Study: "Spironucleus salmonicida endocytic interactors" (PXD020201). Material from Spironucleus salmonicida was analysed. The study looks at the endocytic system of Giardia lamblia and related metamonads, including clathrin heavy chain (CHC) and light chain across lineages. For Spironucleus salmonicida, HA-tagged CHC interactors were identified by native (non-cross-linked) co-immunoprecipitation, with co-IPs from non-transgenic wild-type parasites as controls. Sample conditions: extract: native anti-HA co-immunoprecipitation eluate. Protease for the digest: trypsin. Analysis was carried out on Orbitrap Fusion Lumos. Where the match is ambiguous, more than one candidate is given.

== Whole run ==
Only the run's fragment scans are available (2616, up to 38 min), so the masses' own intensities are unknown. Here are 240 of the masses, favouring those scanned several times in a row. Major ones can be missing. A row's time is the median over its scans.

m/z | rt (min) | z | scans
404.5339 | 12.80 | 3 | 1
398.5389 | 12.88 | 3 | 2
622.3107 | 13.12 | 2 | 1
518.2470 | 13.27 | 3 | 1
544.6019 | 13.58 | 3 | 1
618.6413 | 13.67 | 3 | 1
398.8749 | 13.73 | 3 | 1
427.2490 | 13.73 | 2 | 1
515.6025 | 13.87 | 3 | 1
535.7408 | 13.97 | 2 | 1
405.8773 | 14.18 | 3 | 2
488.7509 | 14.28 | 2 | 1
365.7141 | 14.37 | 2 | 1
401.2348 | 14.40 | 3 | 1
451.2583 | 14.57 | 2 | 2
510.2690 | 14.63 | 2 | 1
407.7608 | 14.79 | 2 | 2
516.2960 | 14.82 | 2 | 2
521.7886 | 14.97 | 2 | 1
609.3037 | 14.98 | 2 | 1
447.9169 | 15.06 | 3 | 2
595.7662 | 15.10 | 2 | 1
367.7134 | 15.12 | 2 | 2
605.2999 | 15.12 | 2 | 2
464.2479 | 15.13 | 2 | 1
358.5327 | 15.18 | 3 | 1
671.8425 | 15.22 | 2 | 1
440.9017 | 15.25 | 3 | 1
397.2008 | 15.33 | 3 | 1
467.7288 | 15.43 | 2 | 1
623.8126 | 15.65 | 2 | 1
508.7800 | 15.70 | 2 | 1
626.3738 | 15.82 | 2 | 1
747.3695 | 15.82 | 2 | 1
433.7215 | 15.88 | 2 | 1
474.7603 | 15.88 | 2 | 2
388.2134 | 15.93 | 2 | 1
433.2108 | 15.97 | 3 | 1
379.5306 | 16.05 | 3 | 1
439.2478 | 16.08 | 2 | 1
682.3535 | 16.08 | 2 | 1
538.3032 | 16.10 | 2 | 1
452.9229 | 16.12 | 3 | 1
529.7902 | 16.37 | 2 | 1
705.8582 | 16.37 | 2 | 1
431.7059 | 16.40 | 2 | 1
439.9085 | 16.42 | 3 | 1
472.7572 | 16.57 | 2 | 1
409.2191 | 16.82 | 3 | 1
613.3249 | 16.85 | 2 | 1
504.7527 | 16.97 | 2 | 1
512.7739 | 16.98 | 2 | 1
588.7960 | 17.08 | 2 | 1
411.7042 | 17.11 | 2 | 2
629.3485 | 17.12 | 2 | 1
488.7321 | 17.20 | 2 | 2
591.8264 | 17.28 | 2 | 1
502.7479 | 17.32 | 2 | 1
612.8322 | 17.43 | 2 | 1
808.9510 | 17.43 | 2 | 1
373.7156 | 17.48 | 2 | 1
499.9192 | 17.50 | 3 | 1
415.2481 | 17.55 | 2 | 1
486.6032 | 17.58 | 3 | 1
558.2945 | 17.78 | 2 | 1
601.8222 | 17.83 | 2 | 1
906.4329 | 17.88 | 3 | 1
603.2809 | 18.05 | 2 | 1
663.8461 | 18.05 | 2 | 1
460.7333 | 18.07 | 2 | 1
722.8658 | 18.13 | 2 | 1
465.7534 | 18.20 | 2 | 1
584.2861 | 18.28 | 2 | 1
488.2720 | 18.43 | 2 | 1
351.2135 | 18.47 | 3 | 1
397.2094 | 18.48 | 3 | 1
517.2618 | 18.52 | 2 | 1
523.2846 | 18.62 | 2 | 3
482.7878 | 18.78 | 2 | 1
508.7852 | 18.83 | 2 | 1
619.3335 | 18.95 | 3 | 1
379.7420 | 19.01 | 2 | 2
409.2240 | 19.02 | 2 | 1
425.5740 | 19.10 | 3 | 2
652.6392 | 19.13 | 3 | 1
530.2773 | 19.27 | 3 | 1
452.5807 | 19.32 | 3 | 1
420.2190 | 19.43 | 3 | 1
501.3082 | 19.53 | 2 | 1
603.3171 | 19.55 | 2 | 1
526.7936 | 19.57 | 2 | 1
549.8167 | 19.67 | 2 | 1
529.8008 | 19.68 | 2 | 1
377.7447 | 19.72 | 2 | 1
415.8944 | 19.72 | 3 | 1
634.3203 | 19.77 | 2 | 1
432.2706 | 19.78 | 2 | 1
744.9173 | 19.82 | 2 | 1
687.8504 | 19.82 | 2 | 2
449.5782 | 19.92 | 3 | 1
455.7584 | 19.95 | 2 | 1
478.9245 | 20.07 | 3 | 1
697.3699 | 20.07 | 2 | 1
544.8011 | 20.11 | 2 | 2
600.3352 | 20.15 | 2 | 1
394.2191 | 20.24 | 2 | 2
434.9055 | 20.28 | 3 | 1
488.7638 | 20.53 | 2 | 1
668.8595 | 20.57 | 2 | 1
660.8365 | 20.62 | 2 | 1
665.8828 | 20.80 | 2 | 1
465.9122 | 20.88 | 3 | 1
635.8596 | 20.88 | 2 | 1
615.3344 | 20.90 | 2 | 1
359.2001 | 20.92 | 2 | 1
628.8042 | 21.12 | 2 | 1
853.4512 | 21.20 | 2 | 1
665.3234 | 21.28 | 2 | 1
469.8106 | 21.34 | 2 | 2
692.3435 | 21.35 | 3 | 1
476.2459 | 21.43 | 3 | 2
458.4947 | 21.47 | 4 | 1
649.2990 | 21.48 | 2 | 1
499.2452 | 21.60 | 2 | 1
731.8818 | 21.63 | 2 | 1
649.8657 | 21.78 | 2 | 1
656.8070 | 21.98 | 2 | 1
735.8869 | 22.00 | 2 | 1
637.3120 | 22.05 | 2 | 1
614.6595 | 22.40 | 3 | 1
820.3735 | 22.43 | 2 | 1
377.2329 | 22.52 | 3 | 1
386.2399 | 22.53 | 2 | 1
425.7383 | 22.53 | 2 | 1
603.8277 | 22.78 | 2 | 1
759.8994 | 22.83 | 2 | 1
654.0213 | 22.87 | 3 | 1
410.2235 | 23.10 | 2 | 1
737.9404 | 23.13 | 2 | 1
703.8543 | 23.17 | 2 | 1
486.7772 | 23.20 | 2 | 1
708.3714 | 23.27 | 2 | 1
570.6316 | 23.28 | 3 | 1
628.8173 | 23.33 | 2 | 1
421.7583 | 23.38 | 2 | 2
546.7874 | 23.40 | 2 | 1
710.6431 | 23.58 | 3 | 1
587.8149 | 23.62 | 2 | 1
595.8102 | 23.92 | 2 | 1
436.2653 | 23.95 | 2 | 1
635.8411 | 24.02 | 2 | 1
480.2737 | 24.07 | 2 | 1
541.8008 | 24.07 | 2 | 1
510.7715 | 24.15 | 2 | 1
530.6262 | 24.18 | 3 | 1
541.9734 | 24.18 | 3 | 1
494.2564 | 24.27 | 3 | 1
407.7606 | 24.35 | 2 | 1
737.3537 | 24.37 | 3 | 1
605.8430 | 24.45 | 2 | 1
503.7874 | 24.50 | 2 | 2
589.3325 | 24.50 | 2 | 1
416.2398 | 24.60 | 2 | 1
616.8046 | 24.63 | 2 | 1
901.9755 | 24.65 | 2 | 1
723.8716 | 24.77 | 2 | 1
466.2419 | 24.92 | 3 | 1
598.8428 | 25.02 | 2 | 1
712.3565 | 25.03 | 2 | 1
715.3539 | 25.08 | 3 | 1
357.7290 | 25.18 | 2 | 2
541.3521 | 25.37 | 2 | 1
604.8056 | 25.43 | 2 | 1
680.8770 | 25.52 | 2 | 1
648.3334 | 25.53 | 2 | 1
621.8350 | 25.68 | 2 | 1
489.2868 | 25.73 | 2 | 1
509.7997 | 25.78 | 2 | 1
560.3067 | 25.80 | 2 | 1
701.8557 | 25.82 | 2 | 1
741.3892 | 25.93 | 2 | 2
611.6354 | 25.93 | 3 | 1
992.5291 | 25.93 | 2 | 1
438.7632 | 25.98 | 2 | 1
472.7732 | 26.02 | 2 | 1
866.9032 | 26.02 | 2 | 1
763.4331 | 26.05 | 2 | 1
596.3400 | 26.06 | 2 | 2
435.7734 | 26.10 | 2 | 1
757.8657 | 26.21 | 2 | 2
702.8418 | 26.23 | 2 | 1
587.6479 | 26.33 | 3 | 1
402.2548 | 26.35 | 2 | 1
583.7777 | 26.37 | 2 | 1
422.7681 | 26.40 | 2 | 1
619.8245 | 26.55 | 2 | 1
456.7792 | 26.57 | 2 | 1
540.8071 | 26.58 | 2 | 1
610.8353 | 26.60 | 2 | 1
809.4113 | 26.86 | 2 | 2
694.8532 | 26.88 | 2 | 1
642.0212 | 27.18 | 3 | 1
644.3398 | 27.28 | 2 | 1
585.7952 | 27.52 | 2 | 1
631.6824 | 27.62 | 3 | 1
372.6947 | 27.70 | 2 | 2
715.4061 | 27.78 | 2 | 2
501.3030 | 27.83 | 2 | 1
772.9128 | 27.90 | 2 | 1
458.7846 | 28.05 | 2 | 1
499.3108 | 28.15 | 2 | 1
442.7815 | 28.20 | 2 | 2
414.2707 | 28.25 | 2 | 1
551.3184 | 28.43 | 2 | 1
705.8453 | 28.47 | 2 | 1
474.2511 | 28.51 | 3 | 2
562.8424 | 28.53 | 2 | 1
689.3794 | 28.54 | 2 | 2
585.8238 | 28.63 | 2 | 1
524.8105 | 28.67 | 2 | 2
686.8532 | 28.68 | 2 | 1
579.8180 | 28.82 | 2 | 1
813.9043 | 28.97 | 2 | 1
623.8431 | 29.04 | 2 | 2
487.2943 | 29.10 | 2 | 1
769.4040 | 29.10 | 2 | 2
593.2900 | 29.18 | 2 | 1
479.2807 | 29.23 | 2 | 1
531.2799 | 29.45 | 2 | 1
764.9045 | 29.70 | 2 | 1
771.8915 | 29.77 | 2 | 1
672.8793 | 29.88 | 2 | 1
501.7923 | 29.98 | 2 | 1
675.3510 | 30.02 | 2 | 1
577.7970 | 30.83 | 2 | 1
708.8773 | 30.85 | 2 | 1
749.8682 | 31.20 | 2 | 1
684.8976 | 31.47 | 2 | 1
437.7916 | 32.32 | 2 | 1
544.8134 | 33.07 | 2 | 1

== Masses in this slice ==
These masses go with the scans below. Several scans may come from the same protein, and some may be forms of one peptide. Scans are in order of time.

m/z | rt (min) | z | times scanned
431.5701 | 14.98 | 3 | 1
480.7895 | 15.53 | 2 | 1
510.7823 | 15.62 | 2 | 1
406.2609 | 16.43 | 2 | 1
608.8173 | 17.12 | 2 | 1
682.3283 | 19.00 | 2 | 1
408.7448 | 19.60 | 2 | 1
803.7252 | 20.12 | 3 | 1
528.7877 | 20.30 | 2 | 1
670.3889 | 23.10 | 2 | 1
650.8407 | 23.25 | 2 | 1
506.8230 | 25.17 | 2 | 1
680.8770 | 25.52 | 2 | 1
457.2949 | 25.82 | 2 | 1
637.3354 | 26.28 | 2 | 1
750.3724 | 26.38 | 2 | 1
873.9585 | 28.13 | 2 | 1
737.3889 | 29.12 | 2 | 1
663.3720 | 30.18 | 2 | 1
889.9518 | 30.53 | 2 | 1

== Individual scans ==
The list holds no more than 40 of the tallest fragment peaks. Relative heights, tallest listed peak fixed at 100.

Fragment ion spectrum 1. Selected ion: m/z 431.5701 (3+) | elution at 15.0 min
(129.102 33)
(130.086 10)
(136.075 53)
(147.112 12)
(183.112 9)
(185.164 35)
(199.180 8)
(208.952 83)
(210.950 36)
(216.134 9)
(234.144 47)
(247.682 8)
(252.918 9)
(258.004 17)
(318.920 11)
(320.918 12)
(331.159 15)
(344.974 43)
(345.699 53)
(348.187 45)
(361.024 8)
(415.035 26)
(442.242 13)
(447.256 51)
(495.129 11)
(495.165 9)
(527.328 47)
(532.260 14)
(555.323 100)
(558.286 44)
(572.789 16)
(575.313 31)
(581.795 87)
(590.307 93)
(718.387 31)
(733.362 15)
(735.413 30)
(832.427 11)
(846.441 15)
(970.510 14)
Best match: IVRGEYQVNSK
Assignment confidence: very strong
Not ruled out: none in contention
From: Serine/threonine-protein kinase PLK (SS50377_26970, A0A9P8LMD3)
Annotation: y1 at 147.11, y2 at 234.14, y3 at 348.19, y4 at 447.26, y5 at 575.31, y10^2 at 590.31, b5 at 555.32, b6 at 718.39, b7 at 846.44, y1-H2O at 129.10, y1-NH3 at 130.09, y2-H2O at 216.13, y3-NH3 at 331.16, y5-NH3 at 558.29, y9-NH3^2 at 532.26, y10-NH3^2 at 581.80, a2 at 185.16, a5 at 527.33, int(VRGE) at 442.24, imm Y at 136.08

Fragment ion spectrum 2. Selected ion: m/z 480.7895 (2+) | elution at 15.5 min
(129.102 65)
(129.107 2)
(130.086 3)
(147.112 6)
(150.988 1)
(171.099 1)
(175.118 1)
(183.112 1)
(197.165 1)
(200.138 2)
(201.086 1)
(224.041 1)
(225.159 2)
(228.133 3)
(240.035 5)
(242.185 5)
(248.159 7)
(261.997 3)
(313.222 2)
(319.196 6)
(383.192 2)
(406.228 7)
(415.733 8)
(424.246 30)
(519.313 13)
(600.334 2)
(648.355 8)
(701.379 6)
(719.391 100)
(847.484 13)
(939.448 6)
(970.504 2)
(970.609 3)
Best match: IKAELSATK
Assignment confidence: very strong
Not ruled out: none in contention
From: Uncharacterized protein (SS50377_11387, V6LUY0)
Annotation: y1 at 147.11, y2 at 248.16, y3 at 319.20, y4 at 406.23, y5 at 519.31, y6 at 648.36, y7 at 719.39, y8 at 847.48, y8^2 at 424.25, b2 at 242.19, b3 at 313.22, y1-H2O at 129.10, y1-NH3 at 130.09, y7-H2O at 701.38, y8-NH3^2 at 415.73, b2-NH3 at 225.16, int(KA) at 200.14, int(AE) at 201.09

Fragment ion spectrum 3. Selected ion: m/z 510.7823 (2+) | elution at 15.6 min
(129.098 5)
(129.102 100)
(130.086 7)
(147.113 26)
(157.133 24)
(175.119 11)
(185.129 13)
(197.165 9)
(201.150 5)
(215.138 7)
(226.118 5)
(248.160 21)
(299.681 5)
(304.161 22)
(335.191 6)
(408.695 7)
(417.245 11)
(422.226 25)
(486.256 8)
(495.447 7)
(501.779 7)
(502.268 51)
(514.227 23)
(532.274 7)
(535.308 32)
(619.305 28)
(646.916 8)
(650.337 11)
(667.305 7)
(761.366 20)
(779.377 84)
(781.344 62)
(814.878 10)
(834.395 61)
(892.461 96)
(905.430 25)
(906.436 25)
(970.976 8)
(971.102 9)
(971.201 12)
Best match: KLEDLSSTK
Assignment confidence: very strong
Not ruled out: none in contention
From: Uncharacterized protein (SS50377_11387, V6LUY0)
Annotation: y1 at 147.11, y2 at 248.16, y3 at 335.19, y4 at 422.23, y5 at 535.31, y6 at 650.34, y7 at 779.38, y8 at 892.46, b4 at 486.26, y1-H2O at 129.10, y1-NH3 at 130.09, y7-H2O at 761.37, parent-H2O^2 at 501.78, parent-NH3^2 at 502.27
Further peaks fit a co-eluting peptide: IASQSDLER, 2+, precursor 509.76. Ions: y1 at 175.12, b2 at 185.13, y2 at 304.16, y3 at 417.25, y4 at 532.27, y5 at 619.31, y7 at 834.40, y8 at 905.43

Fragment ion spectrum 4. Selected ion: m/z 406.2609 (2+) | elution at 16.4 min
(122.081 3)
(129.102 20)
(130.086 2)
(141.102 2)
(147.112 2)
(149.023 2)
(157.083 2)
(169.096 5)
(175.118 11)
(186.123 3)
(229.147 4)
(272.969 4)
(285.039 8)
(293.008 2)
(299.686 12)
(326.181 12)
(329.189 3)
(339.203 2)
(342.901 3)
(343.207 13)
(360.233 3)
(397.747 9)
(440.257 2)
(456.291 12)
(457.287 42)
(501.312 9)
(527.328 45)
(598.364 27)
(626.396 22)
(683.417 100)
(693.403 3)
Best match: KGVALPAR
Assignment confidence: very strong
Not ruled out: none in contention
From: Pyruvate kinase (SS50377_16865, V6LRS9)
Annotation: y1 at 175.12, y3 at 343.21, y4 at 456.29, y5 at 527.33, y6 at 626.40, y7 at 683.42, b2 at 186.12, y3-NH3 at 326.18, b2-NH3 at 169.10, b4-NH3 at 339.20, parent-NH3^2 at 397.75

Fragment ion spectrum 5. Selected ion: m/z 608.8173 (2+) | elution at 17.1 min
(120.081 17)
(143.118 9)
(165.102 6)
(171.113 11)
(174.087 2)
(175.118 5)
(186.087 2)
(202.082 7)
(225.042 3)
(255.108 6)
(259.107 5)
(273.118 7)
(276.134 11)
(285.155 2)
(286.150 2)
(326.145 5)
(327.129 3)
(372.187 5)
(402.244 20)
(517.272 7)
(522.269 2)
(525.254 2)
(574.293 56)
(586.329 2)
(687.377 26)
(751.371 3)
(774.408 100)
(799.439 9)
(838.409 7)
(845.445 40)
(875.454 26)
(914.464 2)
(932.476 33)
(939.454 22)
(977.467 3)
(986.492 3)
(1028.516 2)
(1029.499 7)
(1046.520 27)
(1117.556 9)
Best match: VANSASIGDVQR
Assignment confidence: very strong
Not ruled out: none in contention
From: Coatomer gamma subunit (SS50377_16148, V6LTG3)
Annotation: y1 at 175.12, y3 at 402.24, y4 at 517.27, y5 at 574.29, y6 at 687.38, y7 at 774.41, y8 at 845.45, y9 at 932.48, y10 at 1046.52, y11 at 1117.56, b2 at 171.11, b3 at 285.16, b4 at 372.19, y2-NH3 at 286.15, y10-H2O at 1028.52, y10-NH3 at 1029.50, a2 at 143.12, int(NS-CO) at 174.09, int(AN) at 186.09, int(NS) at 202.08, int(ANS-H2O) at 255.11, int(ANS) at 273.12
Further peaks fit a co-eluting peptide: FQTSTQSIM[Oxidation]R, 2+, precursor 607.80. Ions: b2 at 276.13, y4 at 522.27, y6 at 751.37, y7 at 838.41, y8 at 939.45

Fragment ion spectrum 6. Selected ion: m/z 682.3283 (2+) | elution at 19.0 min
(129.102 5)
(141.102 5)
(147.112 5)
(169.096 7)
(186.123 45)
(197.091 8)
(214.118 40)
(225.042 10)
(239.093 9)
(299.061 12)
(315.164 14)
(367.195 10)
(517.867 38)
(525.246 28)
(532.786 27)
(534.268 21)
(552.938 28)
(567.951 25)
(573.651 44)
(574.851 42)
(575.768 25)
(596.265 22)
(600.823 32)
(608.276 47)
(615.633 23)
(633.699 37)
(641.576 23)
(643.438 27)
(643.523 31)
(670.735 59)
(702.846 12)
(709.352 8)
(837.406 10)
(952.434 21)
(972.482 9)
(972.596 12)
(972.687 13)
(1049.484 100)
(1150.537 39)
Best match: NVTPDQINDGYK
Assignment confidence: very strong
Not ruled out: none in contention
From: Serine/threonine-protein kinase PLK (SS50377_26970, A0A9P8LMD3)
Annotation: y1 at 147.11, y3 at 367.20, y5 at 596.27, y6 at 709.35, y7 at 837.41, y8 at 952.43, y9 at 1049.48, y9^2 at 525.25, y10 at 1150.54, y10^2 at 575.77, b2 at 214.12, b3 at 315.16, y1-H2O at 129.10, b2-NH3 at 197.09, a2 at 186.12

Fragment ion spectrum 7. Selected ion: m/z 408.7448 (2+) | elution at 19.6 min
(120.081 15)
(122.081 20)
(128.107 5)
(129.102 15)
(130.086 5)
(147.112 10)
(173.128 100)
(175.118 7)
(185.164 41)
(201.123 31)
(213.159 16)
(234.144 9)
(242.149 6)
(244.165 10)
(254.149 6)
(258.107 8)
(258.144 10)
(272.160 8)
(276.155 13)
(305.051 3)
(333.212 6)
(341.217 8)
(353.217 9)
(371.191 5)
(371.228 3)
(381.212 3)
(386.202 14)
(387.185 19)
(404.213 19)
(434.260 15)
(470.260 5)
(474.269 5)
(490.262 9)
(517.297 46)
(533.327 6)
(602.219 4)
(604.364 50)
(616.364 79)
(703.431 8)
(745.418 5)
Best match: SLVLQEK
Assignment confidence: strong
Not ruled out: none in contention
From: Uncharacterized protein (SS50377_11387, V6LUY0)
Annotation: y1 at 147.11, y2 at 276.16, y3 at 404.21, y4 at 517.30, y5 at 616.36, b2 at 201.12, y1-H2O at 129.10, y1-NH3 at 130.09, y2-H2O at 258.14, y3-H2O at 386.20, y3-NH3 at 387.19, a2 at 173.13, int(LV-CO) at 185.16, int(LV) at 213.16, int(LQ) at 242.15, int(QE) at 258.11, int(VLQ) at 341.22, int(LQE) at 371.19, int(VLQE) at 470.26

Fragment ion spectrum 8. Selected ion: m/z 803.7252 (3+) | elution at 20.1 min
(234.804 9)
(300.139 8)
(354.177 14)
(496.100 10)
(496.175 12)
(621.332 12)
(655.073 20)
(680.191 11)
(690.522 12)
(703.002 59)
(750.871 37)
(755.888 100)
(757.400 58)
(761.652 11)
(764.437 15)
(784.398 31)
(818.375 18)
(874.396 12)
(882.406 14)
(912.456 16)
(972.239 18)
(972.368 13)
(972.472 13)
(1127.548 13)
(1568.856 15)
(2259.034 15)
Best match: KMQIQQPQQGDSQQYFAQQK
Assignment confidence: strong
Not ruled out: none in contention
From: Uncharacterized protein (SS50377_13577, V6LS27)
Annotation: y5 at 621.33, y6 at 784.40, y7 at 912.46, y9 at 1127.55, b6 at 757.40, y14-NH3^2 at 818.38, y15-NH3^2 at 882.41, int(QQP) at 354.18

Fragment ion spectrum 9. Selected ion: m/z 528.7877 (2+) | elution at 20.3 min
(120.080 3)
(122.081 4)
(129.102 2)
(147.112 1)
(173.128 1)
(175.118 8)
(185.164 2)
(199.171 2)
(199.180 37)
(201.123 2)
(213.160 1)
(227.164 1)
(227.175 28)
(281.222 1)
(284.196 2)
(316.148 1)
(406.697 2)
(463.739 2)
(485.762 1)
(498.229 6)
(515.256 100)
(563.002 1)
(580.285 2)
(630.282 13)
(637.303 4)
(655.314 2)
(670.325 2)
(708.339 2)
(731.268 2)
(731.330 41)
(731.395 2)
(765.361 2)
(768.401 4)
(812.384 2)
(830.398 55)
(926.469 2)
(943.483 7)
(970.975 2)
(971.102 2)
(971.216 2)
Best match: LLVTDPNER
Assignment confidence: very strong
Not ruled out: none in contention
From: Serine/threonine-protein kinase PLK (SS50377_26970, A0A9P8LMD3)
Annotation: y1 at 175.12, y4 at 515.26, y5 at 630.28, y6 at 731.33, y7 at 830.40, y8 at 943.48, b2 at 227.18, y4-NH3 at 498.23, y7-H2O at 812.38, y7-H2O^2 at 406.70, a2 at 199.18, int(VT-CO) at 173.13, int(LV-CO) at 185.16, int(VT) at 201.12, int(LV) at 213.16, int(VTD) at 316.15

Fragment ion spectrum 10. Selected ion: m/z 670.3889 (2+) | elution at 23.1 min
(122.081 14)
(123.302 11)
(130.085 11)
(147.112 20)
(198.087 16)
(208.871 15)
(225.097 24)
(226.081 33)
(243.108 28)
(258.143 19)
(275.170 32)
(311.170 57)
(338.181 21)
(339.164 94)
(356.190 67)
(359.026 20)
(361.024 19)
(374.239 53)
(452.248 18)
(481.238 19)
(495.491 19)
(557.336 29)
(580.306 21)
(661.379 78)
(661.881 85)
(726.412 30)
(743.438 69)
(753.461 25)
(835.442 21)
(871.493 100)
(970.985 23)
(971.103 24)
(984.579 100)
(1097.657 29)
Best match: QNILQQQIVQK
Assignment confidence: very strong
Not ruled out: none in contention
From: Uncharacterized protein (SS50377_13577, V6LS27)
Annotation: y1 at 147.11, y2 at 275.17, y3 at 374.24, y6 at 743.44, y7 at 871.49, y8 at 984.58, y9 at 1097.66, b2 at 243.11, b3 at 356.19, y1-NH3 at 130.09, y2-NH3 at 258.14, y6-NH3 at 726.41, b2-H2O at 225.10, b2-NH3 at 226.08, b3-H2O at 338.18, b3-NH3 at 339.16, b4-NH3 at 452.25, b5-NH3 at 580.31, b7-H2O at 835.44, parent-H2O^2 at 661.38, parent-H2O^2+i at 661.88

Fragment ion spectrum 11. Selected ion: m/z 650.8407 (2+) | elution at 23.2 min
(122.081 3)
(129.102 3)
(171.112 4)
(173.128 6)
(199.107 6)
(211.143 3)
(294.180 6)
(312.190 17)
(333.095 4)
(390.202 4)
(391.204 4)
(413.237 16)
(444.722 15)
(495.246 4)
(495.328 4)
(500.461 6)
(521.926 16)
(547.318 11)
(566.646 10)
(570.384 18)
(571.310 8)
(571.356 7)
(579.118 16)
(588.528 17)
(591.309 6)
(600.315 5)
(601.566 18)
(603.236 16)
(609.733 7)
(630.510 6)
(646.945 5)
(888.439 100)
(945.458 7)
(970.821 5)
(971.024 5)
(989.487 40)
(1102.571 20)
Best match: TPLTPEDITASR
Assignment confidence: strong
Not ruled out: none in contention
From: Uncharacterized protein (SS50377_15614, V6LUX8)
Annotation: y5 at 547.32, y8 at 888.44, y8^2 at 444.72, y9 at 989.49, y9^2 at 495.25, y10 at 1102.57, y11^2 at 600.32, b2 at 199.11, b3 at 312.19, b4 at 413.24, y11-H2O^2 at 591.31, b3-H2O at 294.18, a2 at 171.11, int(PL) at 211.14

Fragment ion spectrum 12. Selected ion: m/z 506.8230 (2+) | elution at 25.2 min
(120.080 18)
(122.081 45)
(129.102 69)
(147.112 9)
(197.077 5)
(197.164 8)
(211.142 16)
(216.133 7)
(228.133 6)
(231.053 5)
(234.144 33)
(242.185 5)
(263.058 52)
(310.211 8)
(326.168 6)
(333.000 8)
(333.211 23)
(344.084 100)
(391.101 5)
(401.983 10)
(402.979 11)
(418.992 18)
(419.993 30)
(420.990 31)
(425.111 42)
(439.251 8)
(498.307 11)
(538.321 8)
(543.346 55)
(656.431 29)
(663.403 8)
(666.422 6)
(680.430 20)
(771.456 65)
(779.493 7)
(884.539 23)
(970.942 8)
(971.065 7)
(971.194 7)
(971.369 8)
Best match: KIDLPIVSK
Assignment confidence: very strong
Not ruled out: none in contention
From: Uncharacterized protein (SS50377_16215, V6LSZ2)
Annotation: y1 at 147.11, y2 at 234.14, y3 at 333.21, y5 at 543.35, y6 at 656.43, y7 at 771.46, y8 at 884.54, b2 at 242.19, b6 at 680.43, b7 at 779.49, y1-H2O at 129.10, y2-H2O at 216.13, b6-NH3 at 663.40, parent-NH3^2 at 498.31, int(PIV) at 310.21, int(DLP) at 326.17, int(IDLP) at 439.25

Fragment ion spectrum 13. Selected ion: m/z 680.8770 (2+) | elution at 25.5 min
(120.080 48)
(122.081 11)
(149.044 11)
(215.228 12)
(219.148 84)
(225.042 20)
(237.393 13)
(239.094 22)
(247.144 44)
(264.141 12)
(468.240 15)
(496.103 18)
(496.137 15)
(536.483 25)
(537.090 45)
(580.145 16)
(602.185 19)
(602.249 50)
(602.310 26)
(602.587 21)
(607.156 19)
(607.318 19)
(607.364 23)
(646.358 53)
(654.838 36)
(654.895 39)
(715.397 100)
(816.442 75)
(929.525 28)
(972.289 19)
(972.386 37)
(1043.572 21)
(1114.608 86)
Best match: FVANLTPTEQLK
Assignment confidence: strong
Not ruled out: none in contention
From: Uncharacterized protein (SS50377_11109, V6M5T4)
Annotation: y6 at 715.40, y7 at 816.44, y8 at 929.53, y9 at 1043.57, y10 at 1114.61, b2 at 247.14, b6 at 646.36, a2 at 219.15, imm F at 120.08

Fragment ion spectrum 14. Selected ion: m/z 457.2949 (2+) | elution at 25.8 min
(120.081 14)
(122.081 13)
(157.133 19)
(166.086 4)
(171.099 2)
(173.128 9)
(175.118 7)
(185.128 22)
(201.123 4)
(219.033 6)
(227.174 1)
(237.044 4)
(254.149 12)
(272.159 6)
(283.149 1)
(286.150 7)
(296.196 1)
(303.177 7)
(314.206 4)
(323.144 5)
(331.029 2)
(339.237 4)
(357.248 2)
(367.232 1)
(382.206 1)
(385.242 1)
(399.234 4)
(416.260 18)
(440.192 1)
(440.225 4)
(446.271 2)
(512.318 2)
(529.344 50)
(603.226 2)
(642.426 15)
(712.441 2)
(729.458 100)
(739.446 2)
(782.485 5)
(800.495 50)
Best match: IASILLQR
Assignment confidence: very strong
Not ruled out: none in contention
From: Coatomer gamma subunit (SS50377_16148, V6LTG3)
Annotation: y1 at 175.12, y2 at 303.18, y3 at 416.26, y4 at 529.34, y5 at 642.43, y6 at 729.46, y7 at 800.50, b2 at 185.13, b3 at 272.16, b4 at 385.24, y2-NH3 at 286.15, y3-NH3 at 399.23, y4-NH3 at 512.32, y7-H2O at 782.49, b3-H2O at 254.15, b4-H2O at 367.23, a2 at 157.13, a4 at 357.25, int(SI-CO) at 173.13, int(SI) at 201.12, int(IL) at 227.17, int(SIL-H2O) at 296.20, int(SIL) at 314.21

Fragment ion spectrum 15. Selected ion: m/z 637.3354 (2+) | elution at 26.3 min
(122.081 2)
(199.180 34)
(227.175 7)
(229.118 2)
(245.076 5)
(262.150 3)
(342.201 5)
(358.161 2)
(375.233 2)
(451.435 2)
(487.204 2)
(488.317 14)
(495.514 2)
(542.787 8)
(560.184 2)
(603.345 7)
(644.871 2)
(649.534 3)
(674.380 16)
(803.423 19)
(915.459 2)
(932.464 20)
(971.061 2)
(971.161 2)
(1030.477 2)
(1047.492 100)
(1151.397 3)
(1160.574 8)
Best match: LIDEEADLLSR
Assignment confidence: very strong
Not ruled out: none in contention
From: IQ motif and ubiquitin-like domain-containing protein (SS50377_12701, V6LU34)
Annotation: y2 at 262.15, y3 at 375.23, y4 at 488.32, y5 at 603.35, y6 at 674.38, y7 at 803.42, y8 at 932.46, y9 at 1047.49, y10 at 1160.57, b2 at 227.18, b3 at 342.20, a2 at 199.18, int(ID) at 229.12, int(DE) at 245.08, int(IDE) at 358.16, int(IDEE) at 487.20

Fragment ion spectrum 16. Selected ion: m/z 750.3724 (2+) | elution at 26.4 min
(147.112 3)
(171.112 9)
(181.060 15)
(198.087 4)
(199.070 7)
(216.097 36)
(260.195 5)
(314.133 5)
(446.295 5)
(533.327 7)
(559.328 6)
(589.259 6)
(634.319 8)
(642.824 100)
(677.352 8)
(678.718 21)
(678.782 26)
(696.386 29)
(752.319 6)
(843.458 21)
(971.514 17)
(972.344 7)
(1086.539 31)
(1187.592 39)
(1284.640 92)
Best match: SQPTDQFYSSVLK
Assignment confidence: very strong
Not ruled out: none in contention
From: Coatomer gamma subunit (SS50377_16148, V6LTG3)
Annotation: y1 at 147.11, y2 at 260.20, y4 at 446.30, y5 at 533.33, y6 at 696.39, y7 at 843.46, y8 at 971.51, y9 at 1086.54, y10 at 1187.59, y11 at 1284.64, y11^2 at 642.82, b2 at 216.10, b2-H2O at 198.09, b2-NH3 at 199.07, int(PTD) at 314.13, int(PTDQF) at 589.26, int(PTDQFY) at 752.32

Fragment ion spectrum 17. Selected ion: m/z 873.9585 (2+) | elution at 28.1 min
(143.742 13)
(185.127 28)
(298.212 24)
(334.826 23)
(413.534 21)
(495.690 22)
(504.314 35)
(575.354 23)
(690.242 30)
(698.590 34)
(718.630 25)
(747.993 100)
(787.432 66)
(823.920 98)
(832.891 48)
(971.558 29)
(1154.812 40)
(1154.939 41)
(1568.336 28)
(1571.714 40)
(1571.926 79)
Best match: AILATGATM[Oxidation]NPDAPLFK
Assignment confidence: strong
Not ruled out: none in contention
From: Pyruvate kinase (SS50377_16865, V6LRS9)
Annotation: y4 at 504.31, y5 at 575.35, y7 at 787.43, b2 at 185.13, b3 at 298.21

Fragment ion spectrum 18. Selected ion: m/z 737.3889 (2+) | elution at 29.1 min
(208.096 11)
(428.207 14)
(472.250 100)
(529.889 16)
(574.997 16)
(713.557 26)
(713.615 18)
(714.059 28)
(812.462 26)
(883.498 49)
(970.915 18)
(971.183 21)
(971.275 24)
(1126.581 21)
Best match: FSIDQANLIPEAR
Assignment confidence: strong
Not ruled out: none in contention
From: IQ motif and ubiquitin-like domain-containing protein (SS50377_12701, V6LU34)
Annotation: y4 at 472.25, y7 at 812.46, y8 at 883.50, y10 at 1126.58

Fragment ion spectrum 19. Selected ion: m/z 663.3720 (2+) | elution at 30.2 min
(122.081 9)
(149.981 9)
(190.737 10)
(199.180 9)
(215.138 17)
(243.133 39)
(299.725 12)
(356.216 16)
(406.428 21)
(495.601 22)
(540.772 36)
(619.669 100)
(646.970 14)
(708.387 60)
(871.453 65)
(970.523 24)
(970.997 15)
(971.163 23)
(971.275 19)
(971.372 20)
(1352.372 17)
Best match: ELLVYPSTYLK
Assignment confidence: strong
Not ruled out: none in contention
From: Serine/threonine-protein kinase PLK (SS50377_26970, A0A9P8LMD3)
Annotation: y6 at 708.39, y7 at 871.45, y8 at 970.52, b2 at 243.13, b3 at 356.22, a2 at 215.14

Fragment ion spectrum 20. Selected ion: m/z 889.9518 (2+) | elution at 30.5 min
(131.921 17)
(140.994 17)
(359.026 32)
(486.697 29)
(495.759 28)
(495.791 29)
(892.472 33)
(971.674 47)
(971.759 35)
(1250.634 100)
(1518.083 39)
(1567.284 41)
Best match: EASIQPFNPILYGSDK
Assignment confidence: weak
Not ruled out: none in contention
From: IQ motif and ubiquitin-like domain-containing protein (SS50377_12701, V6LU34), if the peptide is right
Annotation: y8 at 892.47, y11 at 1250.63

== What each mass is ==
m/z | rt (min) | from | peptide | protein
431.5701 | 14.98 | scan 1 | IVRGEYQVNSK | Serine/threonine-protein kinase PLK (A0A9P8LMD3)
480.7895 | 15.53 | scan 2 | IKAELSATK | Uncharacterized protein (V6LUY0)
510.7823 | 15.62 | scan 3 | KLEDLSSTK | Uncharacterized protein (V6LUY0)
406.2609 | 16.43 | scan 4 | KGVALPAR | Pyruvate kinase (V6LRS9)
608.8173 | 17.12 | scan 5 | VANSASIGDVQR | Coatomer gamma subunit (V6LTG3)
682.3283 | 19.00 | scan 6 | NVTPDQINDGYK | Serine/threonine-protein kinase PLK (A0A9P8LMD3)
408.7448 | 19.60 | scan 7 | SLVLQEK | Uncharacterized protein (V6LUY0)
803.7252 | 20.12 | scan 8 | KMQIQQPQQGDSQQYFAQQK | Uncharacterized protein (V6LS27)
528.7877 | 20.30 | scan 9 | LLVTDPNER | Serine/threonine-protein kinase PLK (A0A9P8LMD3)
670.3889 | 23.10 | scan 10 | QNILQQQIVQK | Uncharacterized protein (V6LS27)
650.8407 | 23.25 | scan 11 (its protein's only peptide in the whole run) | TPLTPEDITASR | Uncharacterized protein (V6LUX8) (rests on one peptide)
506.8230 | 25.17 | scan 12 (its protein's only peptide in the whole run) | KIDLPIVSK | Uncharacterized protein (V6LSZ2) (rests on one peptide)
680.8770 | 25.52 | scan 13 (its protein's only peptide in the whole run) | FVANLTPTEQLK | Uncharacterized protein (V6M5T4) (rests on one peptide)
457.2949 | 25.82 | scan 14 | IASILLQR | Coatomer gamma subunit (V6LTG3)
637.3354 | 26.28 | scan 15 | LIDEEADLLSR | IQ motif and ubiquitin-like domain-containing protein (V6LU34)
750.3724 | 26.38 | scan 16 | SQPTDQFYSSVLK | Coatomer gamma subunit (V6LTG3)
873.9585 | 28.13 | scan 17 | AILATGATM[Oxidation]NPDAPLFK | Pyruvate kinase (V6LRS9)
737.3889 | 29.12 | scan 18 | FSIDQANLIPEAR | IQ motif and ubiquitin-like domain-containing protein (V6LU34)
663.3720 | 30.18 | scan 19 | ELLVYPSTYLK | Serine/threonine-protein kinase PLK (A0A9P8LMD3)
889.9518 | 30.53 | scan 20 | EASIQPFNPILYGSDK (uncertain) | IQ motif and ubiquitin-like domain-containing protein (V6LU34), if the peptide is right

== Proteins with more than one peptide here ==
- Scans 1, 6, 9 and 19: 4 peptides of Serine/threonine-protein kinase PLK (SS50377_26970, A0A9P8LMD3). These scans cover residues 319-329, 345-353, 681-692 and 822-832 of its 860 residues.
- Scans 2, 3 and 7: 3 peptides of Uncharacterized protein (SS50377_11387, V6LUY0). These scans cover residues 153-161, 404-412 and 563-569 of its 596 residues.
- Scans 4 and 17: 2 peptides of Pyruvate kinase (SS50377_16865, V6LRS9). These scans cover residues 159-166 and 330-346 of its 346 residues.
- Scans 5, 14 and 16: 3 peptides of Coatomer gamma subunit (SS50377_16148, V6LTG3). These scans cover residues 101-112, 415-422 and 445-457 of its 751 residues.
- Scans 8 and 10: 2 peptides of Uncharacterized protein (SS50377_13577, V6LS27). These scans cover residues 218-237 and 300-310 of its 697 residues.
- Scans 15 and 18: 2 peptides of IQ motif and ubiquitin-like domain-containing protein (SS50377_12701, V6LU34). These scans cover residues 230-242 and 352-362 of its 525 residues. Scan 20 may belong here too.